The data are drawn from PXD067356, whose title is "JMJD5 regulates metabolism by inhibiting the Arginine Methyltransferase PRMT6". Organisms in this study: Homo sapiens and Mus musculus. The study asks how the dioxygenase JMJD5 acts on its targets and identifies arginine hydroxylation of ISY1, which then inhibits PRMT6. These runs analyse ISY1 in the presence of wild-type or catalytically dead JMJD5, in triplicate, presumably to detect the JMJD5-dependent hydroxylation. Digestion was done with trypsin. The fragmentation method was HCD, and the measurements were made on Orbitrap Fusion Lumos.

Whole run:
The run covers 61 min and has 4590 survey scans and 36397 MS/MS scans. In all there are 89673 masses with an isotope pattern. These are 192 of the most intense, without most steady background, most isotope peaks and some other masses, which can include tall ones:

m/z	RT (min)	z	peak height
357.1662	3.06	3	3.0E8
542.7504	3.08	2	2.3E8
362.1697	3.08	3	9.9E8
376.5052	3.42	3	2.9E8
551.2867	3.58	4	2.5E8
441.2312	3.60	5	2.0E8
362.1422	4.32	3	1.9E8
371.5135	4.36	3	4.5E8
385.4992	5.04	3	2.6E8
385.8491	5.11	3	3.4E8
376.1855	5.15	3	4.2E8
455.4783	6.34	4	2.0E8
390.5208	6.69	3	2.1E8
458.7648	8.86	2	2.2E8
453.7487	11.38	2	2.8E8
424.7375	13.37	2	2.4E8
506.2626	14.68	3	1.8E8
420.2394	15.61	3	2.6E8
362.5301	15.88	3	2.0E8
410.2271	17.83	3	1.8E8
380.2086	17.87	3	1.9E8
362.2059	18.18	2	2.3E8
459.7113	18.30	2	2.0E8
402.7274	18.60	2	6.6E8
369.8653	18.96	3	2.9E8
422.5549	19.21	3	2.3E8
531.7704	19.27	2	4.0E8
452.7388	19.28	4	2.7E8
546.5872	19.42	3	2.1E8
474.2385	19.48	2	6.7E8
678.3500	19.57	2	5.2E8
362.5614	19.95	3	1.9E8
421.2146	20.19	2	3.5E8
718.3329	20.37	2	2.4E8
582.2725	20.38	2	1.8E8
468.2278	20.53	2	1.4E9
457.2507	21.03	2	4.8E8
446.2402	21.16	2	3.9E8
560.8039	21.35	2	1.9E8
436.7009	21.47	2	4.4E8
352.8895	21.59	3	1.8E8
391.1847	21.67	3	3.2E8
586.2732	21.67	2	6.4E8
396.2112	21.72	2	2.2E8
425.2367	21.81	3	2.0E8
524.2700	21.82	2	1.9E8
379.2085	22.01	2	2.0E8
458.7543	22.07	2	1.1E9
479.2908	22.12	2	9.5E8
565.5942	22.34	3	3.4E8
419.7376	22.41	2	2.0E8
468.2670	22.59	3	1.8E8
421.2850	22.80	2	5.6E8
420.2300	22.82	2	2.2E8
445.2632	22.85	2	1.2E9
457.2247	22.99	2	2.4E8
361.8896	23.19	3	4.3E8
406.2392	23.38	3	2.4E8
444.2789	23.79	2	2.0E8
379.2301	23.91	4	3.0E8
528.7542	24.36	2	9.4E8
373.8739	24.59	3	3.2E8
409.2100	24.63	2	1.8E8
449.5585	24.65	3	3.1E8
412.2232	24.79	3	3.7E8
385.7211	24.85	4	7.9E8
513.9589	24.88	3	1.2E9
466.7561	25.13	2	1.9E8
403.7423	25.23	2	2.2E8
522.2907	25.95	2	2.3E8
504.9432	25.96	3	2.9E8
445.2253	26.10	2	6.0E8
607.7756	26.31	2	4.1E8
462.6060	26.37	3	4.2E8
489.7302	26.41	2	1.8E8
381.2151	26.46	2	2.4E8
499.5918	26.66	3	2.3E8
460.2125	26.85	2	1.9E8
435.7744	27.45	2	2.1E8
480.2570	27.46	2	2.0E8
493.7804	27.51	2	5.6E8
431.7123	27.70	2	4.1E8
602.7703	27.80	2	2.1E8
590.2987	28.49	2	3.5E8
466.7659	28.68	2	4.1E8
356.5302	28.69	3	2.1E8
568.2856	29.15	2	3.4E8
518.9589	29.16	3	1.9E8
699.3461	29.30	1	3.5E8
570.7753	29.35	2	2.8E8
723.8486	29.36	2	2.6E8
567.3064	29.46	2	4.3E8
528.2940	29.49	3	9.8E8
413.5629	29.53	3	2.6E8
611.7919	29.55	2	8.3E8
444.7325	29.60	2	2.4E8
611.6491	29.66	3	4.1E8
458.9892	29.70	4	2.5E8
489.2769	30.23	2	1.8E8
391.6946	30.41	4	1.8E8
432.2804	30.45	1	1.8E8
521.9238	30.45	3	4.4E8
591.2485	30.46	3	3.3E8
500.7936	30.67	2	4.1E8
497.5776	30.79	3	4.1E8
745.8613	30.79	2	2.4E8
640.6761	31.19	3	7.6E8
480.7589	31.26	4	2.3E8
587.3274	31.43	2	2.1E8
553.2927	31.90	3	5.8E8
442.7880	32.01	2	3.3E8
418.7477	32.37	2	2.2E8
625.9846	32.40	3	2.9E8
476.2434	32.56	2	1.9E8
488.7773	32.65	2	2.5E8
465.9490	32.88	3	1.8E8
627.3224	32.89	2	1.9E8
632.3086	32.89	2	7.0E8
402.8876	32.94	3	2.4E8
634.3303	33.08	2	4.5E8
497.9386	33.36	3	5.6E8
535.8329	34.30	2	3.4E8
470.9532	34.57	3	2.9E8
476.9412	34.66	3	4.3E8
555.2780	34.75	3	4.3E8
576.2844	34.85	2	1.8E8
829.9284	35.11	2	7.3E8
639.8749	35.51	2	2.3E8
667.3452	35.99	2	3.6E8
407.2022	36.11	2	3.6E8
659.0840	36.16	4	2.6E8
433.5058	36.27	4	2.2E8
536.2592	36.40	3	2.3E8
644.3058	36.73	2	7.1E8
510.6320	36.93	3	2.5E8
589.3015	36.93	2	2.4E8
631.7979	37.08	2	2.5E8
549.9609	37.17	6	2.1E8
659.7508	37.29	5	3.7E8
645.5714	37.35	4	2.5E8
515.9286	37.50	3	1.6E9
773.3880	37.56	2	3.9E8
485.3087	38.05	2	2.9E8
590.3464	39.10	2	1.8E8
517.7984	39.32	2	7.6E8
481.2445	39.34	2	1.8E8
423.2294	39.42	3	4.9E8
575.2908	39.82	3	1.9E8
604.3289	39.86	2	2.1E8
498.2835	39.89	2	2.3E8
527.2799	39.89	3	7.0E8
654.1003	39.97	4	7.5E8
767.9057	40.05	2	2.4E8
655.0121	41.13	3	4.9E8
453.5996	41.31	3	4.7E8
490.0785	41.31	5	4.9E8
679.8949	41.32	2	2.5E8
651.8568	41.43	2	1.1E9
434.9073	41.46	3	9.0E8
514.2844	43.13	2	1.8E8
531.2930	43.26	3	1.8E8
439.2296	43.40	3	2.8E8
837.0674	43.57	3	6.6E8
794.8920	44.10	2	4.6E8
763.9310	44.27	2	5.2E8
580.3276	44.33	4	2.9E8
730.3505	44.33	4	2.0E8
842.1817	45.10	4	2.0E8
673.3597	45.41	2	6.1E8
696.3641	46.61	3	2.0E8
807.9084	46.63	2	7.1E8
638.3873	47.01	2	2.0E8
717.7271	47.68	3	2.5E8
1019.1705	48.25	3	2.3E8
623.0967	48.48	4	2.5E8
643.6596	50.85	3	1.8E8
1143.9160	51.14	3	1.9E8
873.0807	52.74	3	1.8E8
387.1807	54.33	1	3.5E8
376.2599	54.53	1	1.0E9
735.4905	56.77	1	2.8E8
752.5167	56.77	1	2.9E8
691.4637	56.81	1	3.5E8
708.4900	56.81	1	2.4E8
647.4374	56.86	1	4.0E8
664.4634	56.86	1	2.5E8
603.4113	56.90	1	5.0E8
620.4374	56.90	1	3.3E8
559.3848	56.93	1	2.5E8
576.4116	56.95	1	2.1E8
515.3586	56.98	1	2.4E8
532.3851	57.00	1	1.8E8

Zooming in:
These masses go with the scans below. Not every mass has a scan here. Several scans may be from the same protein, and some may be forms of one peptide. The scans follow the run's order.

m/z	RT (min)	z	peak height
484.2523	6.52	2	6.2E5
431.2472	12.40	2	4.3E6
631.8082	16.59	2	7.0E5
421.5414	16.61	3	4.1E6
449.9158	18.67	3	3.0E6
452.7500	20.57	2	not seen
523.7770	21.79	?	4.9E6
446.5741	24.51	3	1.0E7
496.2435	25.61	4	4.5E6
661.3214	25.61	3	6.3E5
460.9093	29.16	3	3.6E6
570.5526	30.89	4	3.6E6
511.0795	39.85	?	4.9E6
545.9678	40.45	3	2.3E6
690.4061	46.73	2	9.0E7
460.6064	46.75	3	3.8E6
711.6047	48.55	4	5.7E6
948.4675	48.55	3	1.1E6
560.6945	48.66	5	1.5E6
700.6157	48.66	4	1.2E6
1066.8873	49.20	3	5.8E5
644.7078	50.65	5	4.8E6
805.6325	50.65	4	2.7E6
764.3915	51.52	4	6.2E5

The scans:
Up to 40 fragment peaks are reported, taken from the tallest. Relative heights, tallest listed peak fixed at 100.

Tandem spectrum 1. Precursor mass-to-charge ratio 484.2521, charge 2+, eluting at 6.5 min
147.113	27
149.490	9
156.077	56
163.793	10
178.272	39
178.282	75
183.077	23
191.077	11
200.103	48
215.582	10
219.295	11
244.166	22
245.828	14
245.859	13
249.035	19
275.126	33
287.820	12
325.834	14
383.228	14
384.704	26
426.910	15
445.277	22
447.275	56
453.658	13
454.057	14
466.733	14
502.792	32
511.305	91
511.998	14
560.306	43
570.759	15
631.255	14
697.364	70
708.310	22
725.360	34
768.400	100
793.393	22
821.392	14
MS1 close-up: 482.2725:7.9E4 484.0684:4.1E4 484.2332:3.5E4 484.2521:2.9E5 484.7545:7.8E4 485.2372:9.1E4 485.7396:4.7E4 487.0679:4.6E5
Annotated peaks: 147.11 -> y1, 183.08 -> b2-17, 200.10 -> b2, 384.70 -> y8^2+, 445.28 -> y5, 560.31 -> y6, 697.36 -> y7, 708.31 -> b8, 768.40 -> y8, 793.39 -> a9, 821.39 -> b9
Top hit: AQAHDGAGLK
P(correct): 99%
Source protein: Pleckstrin homology domain-containing family M member 1 (PLEKHM1, Q9Y4G2)

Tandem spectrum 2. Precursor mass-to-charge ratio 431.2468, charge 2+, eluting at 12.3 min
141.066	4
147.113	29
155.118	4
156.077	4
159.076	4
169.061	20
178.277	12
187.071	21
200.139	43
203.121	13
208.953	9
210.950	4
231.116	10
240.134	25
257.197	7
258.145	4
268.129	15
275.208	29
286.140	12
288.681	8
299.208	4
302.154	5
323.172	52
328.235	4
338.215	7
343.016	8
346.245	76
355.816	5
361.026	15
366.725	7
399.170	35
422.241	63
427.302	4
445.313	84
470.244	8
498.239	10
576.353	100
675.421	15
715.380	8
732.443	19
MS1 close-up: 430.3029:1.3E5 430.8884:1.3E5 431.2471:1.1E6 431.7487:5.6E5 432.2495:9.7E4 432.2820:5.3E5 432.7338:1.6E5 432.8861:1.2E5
Annotated peaks: 147.11 -> y1, 159.08 -> a2, 169.06 -> b2-18, 187.07 -> b2, 200.14 -> int AK, 203.12 -> int VM-28, 231.12 -> int VM, 257.20 -> y2-18, 258.15 -> a3, 268.13 -> b3-18, 275.21 -> y2, 286.14 -> b3, 288.68 -> y5^2+, 299.21 -> int VAK, 302.15 -> int MVA, 328.24 -> y3-18, 338.22 -> y6^2+, 346.25 -> y3, 366.73 -> y7^2+, 399.17 -> b4-18, 422.24 -> parent-18^2+, 427.30 -> y4-18, 445.31 -> y4, 498.24 -> b5-18, 576.35 -> y5, 675.42 -> y6, 715.38 -> b7, 732.44 -> y7
Top hit: EGVMVAKK
P(correct): 99%
Source protein: Small ribosomal subunit protein eS10 (RPS10, P46783) (or a close relative)

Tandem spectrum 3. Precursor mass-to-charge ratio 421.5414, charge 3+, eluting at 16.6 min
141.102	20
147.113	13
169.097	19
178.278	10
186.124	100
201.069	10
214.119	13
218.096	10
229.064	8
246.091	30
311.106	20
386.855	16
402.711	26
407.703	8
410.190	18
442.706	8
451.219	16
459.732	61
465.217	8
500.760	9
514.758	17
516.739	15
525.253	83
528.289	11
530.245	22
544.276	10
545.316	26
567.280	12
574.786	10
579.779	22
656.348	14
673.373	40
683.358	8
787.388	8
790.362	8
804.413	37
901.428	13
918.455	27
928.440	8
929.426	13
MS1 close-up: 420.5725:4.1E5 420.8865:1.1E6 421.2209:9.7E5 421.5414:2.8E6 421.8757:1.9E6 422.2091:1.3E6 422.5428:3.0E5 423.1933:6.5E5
Annotated peaks: 147.11 -> y1, 186.12 -> a2, 214.12 -> b2, 218.10 -> int MN-28, 246.09 -> int MN, 402.71 -> y6^2+, 451.22 -> y7-17^2+, 459.73 -> y7^2+, 516.74 -> y8-17^2+, 525.25 -> y8^2+, 528.29 -> y4-17, 545.32 -> y4, 574.79 -> y9^2+, 656.35 -> y5-17, 673.37 -> y5, 787.39 -> y6-17, 804.41 -> y6, 901.43 -> y7-17, 918.46 -> y7
Top hit: NVMNMQNRQK
P(correct): 99%
Source protein: E3 ubiquitin-protein ligase UBR5 (UBR5, O95071)

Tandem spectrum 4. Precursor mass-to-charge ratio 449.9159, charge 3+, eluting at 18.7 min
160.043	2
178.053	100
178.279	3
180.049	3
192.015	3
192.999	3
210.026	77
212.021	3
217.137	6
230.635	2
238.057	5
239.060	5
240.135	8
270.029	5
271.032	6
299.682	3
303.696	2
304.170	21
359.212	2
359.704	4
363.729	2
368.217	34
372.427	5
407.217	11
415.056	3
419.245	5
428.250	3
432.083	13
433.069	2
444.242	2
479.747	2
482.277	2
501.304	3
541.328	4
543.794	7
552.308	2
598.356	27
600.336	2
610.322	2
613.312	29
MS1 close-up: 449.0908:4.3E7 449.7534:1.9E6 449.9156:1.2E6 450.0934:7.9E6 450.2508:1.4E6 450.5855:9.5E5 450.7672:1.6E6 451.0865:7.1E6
Annotated peaks: 217.14 -> a2, 303.70 -> y4^2+, 359.21 -> y5-18^2+, 359.70 -> y5-17^2+, 368.22 -> y5^2+, 444.24 -> parent-17^3+, 543.79 -> y8-17^2+, 552.31 -> y8^2+, 600.34 -> y9-17^2+, 613.31 -> b5
Top hit: MLPRDERRFK
P(correct): 90%
Source protein: Reticulocalbin-1 (RCN1, Q15293)

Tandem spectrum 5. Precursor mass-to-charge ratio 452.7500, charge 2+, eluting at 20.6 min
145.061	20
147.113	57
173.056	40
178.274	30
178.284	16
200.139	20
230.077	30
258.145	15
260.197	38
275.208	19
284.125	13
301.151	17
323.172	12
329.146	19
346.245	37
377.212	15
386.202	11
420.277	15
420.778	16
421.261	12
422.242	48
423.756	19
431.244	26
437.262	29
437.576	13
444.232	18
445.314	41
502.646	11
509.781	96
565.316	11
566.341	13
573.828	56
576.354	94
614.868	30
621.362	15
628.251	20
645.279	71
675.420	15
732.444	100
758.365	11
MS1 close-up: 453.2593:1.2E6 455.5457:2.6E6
Relative to scan 2, the neutral mass is about 43.01 Da heavier. The peaks in common include that scan's y1, y2, y3, y4, y5, y6 and y7. Moved by the same mass: scan 2's b2 to 230.08, b3 to 329.15.
Annotated peaks: 145.06 -> a1, 147.11 -> y1, 173.06 -> b1, 200.14 -> int AK, 230.08 -> b2, 275.21 -> y2, 301.15 -> a3, 329.15 -> b3, 346.25 -> y3, 444.23 -> parent-17^2+, 445.31 -> y4, 576.35 -> y5, 675.42 -> y6, 732.44 -> y7
Top hit: (+43.01)-EGVMVAKK
P(correct): 90%
Source protein: Small ribosomal subunit protein eS10 (RPS10, P46783) (or a close relative)

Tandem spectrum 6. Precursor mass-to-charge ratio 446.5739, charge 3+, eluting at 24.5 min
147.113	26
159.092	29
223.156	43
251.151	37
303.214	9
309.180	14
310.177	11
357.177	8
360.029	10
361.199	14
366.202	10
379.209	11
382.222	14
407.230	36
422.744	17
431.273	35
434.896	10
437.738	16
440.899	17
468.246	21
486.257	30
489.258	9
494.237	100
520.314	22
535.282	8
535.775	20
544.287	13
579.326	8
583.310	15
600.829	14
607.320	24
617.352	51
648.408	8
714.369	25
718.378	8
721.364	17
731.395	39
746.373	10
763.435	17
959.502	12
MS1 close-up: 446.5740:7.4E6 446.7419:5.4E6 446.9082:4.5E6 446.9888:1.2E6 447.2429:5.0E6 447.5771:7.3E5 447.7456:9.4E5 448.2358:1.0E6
Annotated peaks: 147.11 -> y1, 159.09 -> imm(W), 223.16 -> a2, 251.15 -> b2, 303.21 -> y2, 309.18 -> y4^2+, 357.18 -> int IQD, 361.20 -> b3-18, 366.20 -> y5^2+, 379.21 -> b3, 422.74 -> y6^2+, 431.27 -> y3, 440.90 -> parent-17^3+, 494.24 -> b4, 535.28 -> y8-18^2+, 535.78 -> y8-17^2+, 544.29 -> y8^2+, 579.33 -> a5, 600.83 -> y9^2+, 607.32 -> b5, 617.35 -> y4, 714.37 -> y5-17, 721.36 -> b6, 731.40 -> y5, 959.50 -> y7
Top hit: HIQDLNWQRK
P(correct): 99%
Source protein: Pre-mRNA-splicing factor SPF27 (BCAS2, O75934)

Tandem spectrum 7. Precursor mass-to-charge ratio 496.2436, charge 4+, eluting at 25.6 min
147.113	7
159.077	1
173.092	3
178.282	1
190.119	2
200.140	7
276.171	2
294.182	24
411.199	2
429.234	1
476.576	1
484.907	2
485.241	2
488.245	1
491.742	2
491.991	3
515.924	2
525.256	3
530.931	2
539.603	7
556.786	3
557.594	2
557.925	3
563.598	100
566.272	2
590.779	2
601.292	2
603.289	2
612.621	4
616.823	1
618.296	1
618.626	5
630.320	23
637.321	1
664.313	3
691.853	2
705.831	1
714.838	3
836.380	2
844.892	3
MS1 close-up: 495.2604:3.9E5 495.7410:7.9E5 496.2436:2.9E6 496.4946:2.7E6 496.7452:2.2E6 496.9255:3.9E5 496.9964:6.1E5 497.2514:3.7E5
Annotated peaks: 147.11 -> y1, 276.17 -> y2-18, 294.18 -> y2, 411.20 -> b6^2+, 491.74 -> parent-18^4+, 491.99 -> parent-17^4+, 525.26 -> b12^3+, 563.60 -> b13^3+, 590.78 -> b9-17^2+, 612.62 -> b14^3+, 664.31 -> b10-17^2+, 714.84 -> b11-17^2+, 836.38 -> b13-17^2+, 844.89 -> b13^2+
Top hit: YSRREEYRGFTQDFK
P(correct): 90%
Source protein: U4/U6.U5 tri-snRNP-associated protein 1 (SART1, O43290)

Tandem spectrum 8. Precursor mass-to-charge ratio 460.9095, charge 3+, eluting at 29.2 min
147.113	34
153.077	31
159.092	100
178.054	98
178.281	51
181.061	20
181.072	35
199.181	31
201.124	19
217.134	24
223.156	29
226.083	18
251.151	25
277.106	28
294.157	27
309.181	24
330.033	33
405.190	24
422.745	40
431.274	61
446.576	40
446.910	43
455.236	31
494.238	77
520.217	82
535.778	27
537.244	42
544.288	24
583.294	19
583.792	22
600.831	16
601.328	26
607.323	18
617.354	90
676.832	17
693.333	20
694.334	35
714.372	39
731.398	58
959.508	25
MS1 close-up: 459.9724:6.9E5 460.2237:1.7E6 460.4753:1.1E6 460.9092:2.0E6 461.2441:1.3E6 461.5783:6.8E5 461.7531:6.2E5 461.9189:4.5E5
Compared with scan 6, the neutral mass is about 43.01 Da heavier. The peaks in common include that scan's y3, y4, y4^2+, y5, y6^2+, y7, y8^2+ and y9^2+. Moved by the same mass: that scan's b2 to 294.16, b4 to 537.24.
Annotated peaks: 147.11 -> y1, 153.08 -> a1, 159.09 -> imm(W), 181.07 -> b1, 294.16 -> b2, 309.18 -> y4^2+, 405.19 -> b3-17, 422.75 -> y6^2+, 431.27 -> y3, 455.24 -> parent-17^3+, 520.22 -> b4-17, 535.78 -> y8-17^2+, 537.24 -> b4, 544.29 -> y8^2+, 600.83 -> y9^2+, 617.35 -> y4, 714.37 -> y5-17, 731.40 -> y5, 959.51 -> y7
Top hit: (+43.01)-HIQDLNWQRK
P(correct): 90%
Source protein: Pre-mRNA-splicing factor SPF27 (BCAS2, O75934)

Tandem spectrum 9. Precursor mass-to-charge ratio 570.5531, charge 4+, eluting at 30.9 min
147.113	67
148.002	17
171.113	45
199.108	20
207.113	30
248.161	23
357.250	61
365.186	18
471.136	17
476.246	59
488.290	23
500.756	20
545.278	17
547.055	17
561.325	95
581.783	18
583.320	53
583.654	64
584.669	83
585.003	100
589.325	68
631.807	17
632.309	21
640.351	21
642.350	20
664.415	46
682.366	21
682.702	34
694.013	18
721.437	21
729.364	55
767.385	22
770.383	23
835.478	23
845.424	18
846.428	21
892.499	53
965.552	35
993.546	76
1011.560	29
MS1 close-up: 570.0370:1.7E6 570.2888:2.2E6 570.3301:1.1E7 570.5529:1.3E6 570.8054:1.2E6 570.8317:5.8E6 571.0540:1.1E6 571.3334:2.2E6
Annotated peaks: 147.11 -> y1, 207.11 -> a2, 500.76 -> b8^2+, 640.35 -> y11^2+, 642.35 -> y5, 682.37 -> y17^3+, 682.70 -> y17^3+ 13C
Top hit: YAEHRMLVVAEQPLHAMRK
P(correct): 60%
Source protein: E3 ubiquitin-protein ligase UBR5 (UBR5, O95071), if the peptide is right

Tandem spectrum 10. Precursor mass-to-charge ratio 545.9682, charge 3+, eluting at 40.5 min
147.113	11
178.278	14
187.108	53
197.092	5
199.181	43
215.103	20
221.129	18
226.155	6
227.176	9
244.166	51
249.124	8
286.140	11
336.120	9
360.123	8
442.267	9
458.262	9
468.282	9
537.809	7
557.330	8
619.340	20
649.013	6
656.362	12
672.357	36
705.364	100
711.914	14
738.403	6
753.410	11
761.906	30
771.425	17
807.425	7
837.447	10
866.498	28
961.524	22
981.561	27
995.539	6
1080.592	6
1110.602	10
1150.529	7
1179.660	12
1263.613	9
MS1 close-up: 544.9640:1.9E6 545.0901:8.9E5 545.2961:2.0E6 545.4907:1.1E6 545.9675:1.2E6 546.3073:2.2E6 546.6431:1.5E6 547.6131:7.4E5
Annotated peaks: 147.11 -> y1, 199.18 -> a2, 227.18 -> b2, 336.12 -> int GDY, 458.26 -> y5-17, 537.81 -> y10^2+, 619.34 -> y11^2+, 705.36 -> y13^2+, 761.91 -> y14^2+, 961.52 -> y9
Top hit: LLGDYLGLC(+57.02)RSGALK
P(correct): 90%
Source protein: Pleckstrin homology domain-containing family M member 1 (PLEKHM1, Q9Y4G2)
Likely interfering peptide: DVAIKEPLVDVVDPK (3+), giving 215.10 -> b2, 244.17 -> y2, 286.14 -> b3, 557.33 -> y5, 656.36 -> b6, 672.36 -> y6, 753.41 -> b7, 771.43 -> y7, 866.50 -> b8, 981.56 -> y9, 1080.59 -> b10, 1110.60 -> y10, 1179.66 -> b11

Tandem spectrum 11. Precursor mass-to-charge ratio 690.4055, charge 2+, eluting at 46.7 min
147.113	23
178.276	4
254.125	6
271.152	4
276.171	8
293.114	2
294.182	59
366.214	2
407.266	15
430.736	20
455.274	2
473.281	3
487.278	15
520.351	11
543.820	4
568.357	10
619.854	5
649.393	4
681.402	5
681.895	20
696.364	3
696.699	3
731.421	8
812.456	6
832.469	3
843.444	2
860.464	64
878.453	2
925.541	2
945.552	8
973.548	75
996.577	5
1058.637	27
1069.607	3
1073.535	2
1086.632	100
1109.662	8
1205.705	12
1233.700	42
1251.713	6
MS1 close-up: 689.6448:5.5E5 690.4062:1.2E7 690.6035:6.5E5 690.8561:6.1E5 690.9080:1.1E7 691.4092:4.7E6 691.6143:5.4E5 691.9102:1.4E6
Annotated peaks: 147.11 -> y1, 254.13 -> b2-17, 271.15 -> b2, 276.17 -> b5-17^2+, 293.11 -> int YE, 294.18 -> y2, 366.21 -> b6^2+, 407.27 -> y3, 430.74 -> b7^2+, 455.27 -> b4, 487.28 -> b8^2+, 520.35 -> y4, 543.82 -> b9^2+, 568.36 -> b5, 649.39 -> y5, 681.40 -> parent-18^2+, 681.90 -> parent-17^2+, 731.42 -> b6, 812.46 -> y6, 832.47 -> a7, 843.44 -> b7-17, 860.46 -> b7, 925.54 -> y7, 945.55 -> a8, 973.55 -> b8, 996.58 -> y8, 1058.64 -> a9, 1069.61 -> b9-17, 1086.63 -> b9, 1109.66 -> y9, 1205.71 -> a10, 1233.70 -> b10
Top hit: NRIAIYELLFK
P(correct): 99%
Source protein: Small ribosomal subunit protein eS10 (RPS10, P46783)

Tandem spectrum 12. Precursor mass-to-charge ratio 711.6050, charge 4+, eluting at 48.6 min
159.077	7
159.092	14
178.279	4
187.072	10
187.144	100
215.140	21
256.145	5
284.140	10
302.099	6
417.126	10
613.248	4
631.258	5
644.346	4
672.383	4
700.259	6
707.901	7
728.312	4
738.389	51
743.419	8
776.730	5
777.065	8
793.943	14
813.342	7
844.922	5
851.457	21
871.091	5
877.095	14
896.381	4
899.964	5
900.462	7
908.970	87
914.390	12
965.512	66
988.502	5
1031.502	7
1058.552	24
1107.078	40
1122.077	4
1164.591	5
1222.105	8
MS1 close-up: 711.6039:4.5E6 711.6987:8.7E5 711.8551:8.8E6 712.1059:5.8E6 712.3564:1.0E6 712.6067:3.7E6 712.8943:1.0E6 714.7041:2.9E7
Annotated peaks: 159.08 -> int GE-28, 159.09 -> imm(W), 187.07 -> int GE, 187.14 -> a2, 215.14 -> b2, 256.15 -> int PW-28, 284.14 -> int PW, 302.10 -> int GED, 417.13 -> int GEDD, 613.25 -> b6-18, 631.26 -> b6, 672.38 -> y10^2+, 707.90 -> y11^2+, 728.31 -> b7, 738.39 -> y18^3+, 743.42 -> y12^2+, 776.73 -> y19^3+, 777.07 -> y19^3+ 13C, 793.94 -> y13^2+, 851.46 -> y14^2+, 877.10 -> y22^3+, 896.38 -> b8-18, 899.96 -> y15-18^2+, 900.46 -> y15-17^2+, 908.97 -> y15^2+, 914.39 -> b8, 965.51 -> y16^2+, 1058.55 -> y17^2+, 1107.08 -> y18^2+, 1164.59 -> y19^2+, 1222.11 -> y20^2+
Top hit: TLGEDDPWLDDTAAWIERSRQLQK
P(correct): 99%
Source protein: U4/U6.U5 tri-snRNP-associated protein 1 (SART1, O43290)

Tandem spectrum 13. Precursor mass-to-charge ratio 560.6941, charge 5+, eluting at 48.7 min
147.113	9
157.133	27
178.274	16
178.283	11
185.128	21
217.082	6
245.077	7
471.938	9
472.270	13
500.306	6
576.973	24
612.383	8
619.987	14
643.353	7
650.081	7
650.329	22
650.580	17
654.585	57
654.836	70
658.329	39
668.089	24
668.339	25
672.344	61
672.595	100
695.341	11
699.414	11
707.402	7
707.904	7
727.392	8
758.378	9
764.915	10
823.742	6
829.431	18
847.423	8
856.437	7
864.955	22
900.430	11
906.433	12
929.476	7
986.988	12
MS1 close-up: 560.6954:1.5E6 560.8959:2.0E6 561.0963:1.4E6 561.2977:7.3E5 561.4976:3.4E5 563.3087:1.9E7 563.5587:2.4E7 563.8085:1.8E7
Annotated peaks: 147.11 -> y1, 157.13 -> a2, 185.13 -> b2, 471.94 -> y11^3+, 472.27 -> y11^3+ 13C, 500.31 -> y8^2+, 576.97 -> y14^3+, 612.38 -> b6, 619.99 -> y15^3+, 658.33 -> y16^3+, 699.41 -> b7, 707.40 -> y11^2+, 707.90 -> y11^2+ 13C, 764.92 -> y12^2+, 829.43 -> y13^2+, 856.44 -> y14-17^2+, 864.96 -> y14^2+, 929.48 -> y15^2+, 986.99 -> y16^2+
Top hit: LALRASSQDEAEDWLDRVREALQK
P(correct): 90%
Source protein: Pleckstrin homology domain-containing family M member 1 (PLEKHM1, Q9Y4G2)

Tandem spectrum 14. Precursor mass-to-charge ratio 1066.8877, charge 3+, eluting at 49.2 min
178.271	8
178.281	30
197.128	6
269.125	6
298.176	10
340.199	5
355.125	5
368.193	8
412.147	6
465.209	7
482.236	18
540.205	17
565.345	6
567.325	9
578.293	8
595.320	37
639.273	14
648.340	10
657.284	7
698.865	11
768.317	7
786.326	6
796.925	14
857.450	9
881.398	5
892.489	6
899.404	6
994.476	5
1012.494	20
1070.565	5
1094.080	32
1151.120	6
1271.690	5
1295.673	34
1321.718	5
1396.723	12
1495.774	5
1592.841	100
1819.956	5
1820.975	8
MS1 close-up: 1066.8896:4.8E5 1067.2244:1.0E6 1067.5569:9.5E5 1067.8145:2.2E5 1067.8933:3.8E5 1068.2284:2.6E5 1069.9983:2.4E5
Annotated peaks: 197.13 -> int PV, 269.13 -> int PNG, 298.18 -> int PVT, 355.13 -> b4-18, 368.19 -> int PNGV, 412.15 -> b5-18, 482.24 -> int PNGVN, 540.21 -> b6-18, 565.35 -> y4, 595.32 -> int PNGVNI, 639.27 -> b7-18, 648.34 -> y10^2+, 657.28 -> b7, 698.87 -> y11^2+, 768.32 -> b8-18, 786.33 -> b8, 796.93 -> y13^2+, 857.45 -> y6, 881.40 -> b9-18, 899.40 -> b9, 994.48 -> b10-18, 1012.49 -> b10, 1070.57 -> y8, 1094.08 -> y19^2+, 1271.69 -> y22^2+, 1295.67 -> y10, 1396.72 -> y11, 1592.84 -> y13, 1819.96 -> y15, 1820.98 -> y15 13C
Top hit: EEGGGQVELIPNGVNIPVTPQNVYEYVRK
P(correct): 90%
Source protein: E3 ubiquitin-protein ligase UBR5 (UBR5, O95071)

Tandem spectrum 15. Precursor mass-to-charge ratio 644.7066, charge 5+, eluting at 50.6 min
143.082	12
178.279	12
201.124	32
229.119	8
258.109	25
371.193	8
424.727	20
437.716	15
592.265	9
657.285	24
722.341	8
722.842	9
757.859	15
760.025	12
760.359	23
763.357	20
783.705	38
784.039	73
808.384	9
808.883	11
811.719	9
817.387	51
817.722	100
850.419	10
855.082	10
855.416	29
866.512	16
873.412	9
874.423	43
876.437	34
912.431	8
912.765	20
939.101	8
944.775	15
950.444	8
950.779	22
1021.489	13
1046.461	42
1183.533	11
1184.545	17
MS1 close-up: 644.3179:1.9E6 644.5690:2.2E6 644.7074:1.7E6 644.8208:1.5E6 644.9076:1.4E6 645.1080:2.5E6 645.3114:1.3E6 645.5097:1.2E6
Annotated peaks: 143.08 -> b2, 258.11 -> b3, 371.19 -> b4, 592.27 -> y9^2+, 657.29 -> b7, 722.34 -> y11^2+, 722.84 -> y11^2+ 13C, 757.86 -> y12^2+, 760.03 -> y18^3+, 760.36 -> y18^3+ 13C, 783.71 -> y19^3+, 784.04 -> y19^3+ 13C, 808.38 -> y13^2+, 808.88 -> y13^2+ 13C, 817.39 -> y20^3+, 817.72 -> y20^3+ 13C, 855.08 -> y21^3+, 855.42 -> y21^3+ 13C, 873.41 -> y14-17^2+, 912.43 -> y23^3+, 912.77 -> y23^3+ 13C, 950.44 -> y24^3+, 950.78 -> y24^3+ 13C, 1046.46 -> y8
Top hit: AADLNGDLTATREEFTAFLHPEEFEHMK
P(correct): 90%
Source protein: Reticulocalbin-1 (RCN1, Q15293)
Likely interfering peptide: AC(+57.02)FLRDIPFSAIYFPC(+57.02)YAHVK (4+), giving 763.36 -> b6, 874.42 -> y7, 876.44 -> b7, 1021.49 -> y8

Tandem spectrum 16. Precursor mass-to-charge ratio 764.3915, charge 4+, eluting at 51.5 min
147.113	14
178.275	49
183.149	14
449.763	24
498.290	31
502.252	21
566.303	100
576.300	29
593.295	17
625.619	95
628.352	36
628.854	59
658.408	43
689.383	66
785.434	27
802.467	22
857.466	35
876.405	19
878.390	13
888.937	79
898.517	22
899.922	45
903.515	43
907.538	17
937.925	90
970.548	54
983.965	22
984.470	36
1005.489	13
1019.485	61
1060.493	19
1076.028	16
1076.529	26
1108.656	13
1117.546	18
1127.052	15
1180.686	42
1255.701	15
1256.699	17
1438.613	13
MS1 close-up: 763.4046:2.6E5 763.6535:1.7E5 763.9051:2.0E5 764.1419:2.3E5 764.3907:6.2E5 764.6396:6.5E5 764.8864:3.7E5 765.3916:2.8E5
Annotated peaks: none
Top hit: no peptide assigned

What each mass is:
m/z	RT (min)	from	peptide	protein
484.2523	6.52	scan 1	AQAHDGAGLK	PLEKHM1
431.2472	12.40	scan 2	EGVMVAKK	RPS10 (or a close relative)
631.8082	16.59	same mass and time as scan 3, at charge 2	NVMNMQNRQK	UBR5
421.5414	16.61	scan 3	NVMNMQNRQK	UBR5
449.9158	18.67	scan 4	MLPRDERRFK	RCN1
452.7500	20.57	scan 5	(+43.01)-EGVMVAKK	RPS10 (or a close relative)
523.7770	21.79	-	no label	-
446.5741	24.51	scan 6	HIQDLNWQRK	BCAS2
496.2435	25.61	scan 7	YSRREEYRGFTQDFK	SART1
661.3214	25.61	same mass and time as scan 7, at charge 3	YSRREEYRGFTQDFK	SART1
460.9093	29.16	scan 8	(+43.01)-HIQDLNWQRK	BCAS2
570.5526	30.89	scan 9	YAEHRMLVVAEQPLHAMRK (uncertain)	UBR5, if the peptide is right
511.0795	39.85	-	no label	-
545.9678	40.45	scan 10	LLGDYLGLC(+57.02)RSGALK	PLEKHM1
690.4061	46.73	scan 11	NRIAIYELLFK	RPS10
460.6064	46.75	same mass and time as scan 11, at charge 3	NRIAIYELLFK	RPS10
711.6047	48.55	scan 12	TLGEDDPWLDDTAAWIERSRQLQK	SART1
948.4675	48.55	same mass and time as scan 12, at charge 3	TLGEDDPWLDDTAAWIERSRQLQK	SART1
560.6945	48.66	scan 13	LALRASSQDEAEDWLDRVREALQK	PLEKHM1
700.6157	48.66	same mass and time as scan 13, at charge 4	LALRASSQDEAEDWLDRVREALQK	PLEKHM1
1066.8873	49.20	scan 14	EEGGGQVELIPNGVNIPVTPQNVYEYVRK	UBR5
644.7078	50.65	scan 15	AADLNGDLTATREEFTAFLHPEEFEHMK	RCN1
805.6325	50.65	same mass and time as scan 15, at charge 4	AADLNGDLTATREEFTAFLHPEEFEHMK	RCN1
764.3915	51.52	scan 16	no label	-

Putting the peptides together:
- Scans 1, 10 and 13: 3 peptides of Pleckstrin homology domain-containing family M member 1 (PLEKHM1, Q9Y4G2). These scans cover residues 418-427, 603-626 and 927-941 of its 1056 residues.
- Scans 2, 5 and 11: 2 peptides of Small ribosomal subunit protein eS10 (RPS10, P46783). These scans cover residues 7-25 of its 165 residues. 1 of the peptides could also come from a close relative.
- Scans 3 and 14: 2 peptides of E3 ubiquitin-protein ligase UBR5 (UBR5, O95071). These scans cover residues 2110-2119 and 2609-2637 of its 2799 residues. Scan 9 may belong here too.
- Scans 4 and 15: 2 peptides of Reticulocalbin-1 (RCN1, Q15293). These scans cover residues 167-204 of its 331 residues.
- Scans 7 and 12: 2 peptides of U4/U6.U5 tri-snRNP-associated protein 1 (SART1, O43290). These scans cover residues 189-212 and 685-699 of its 800 residues.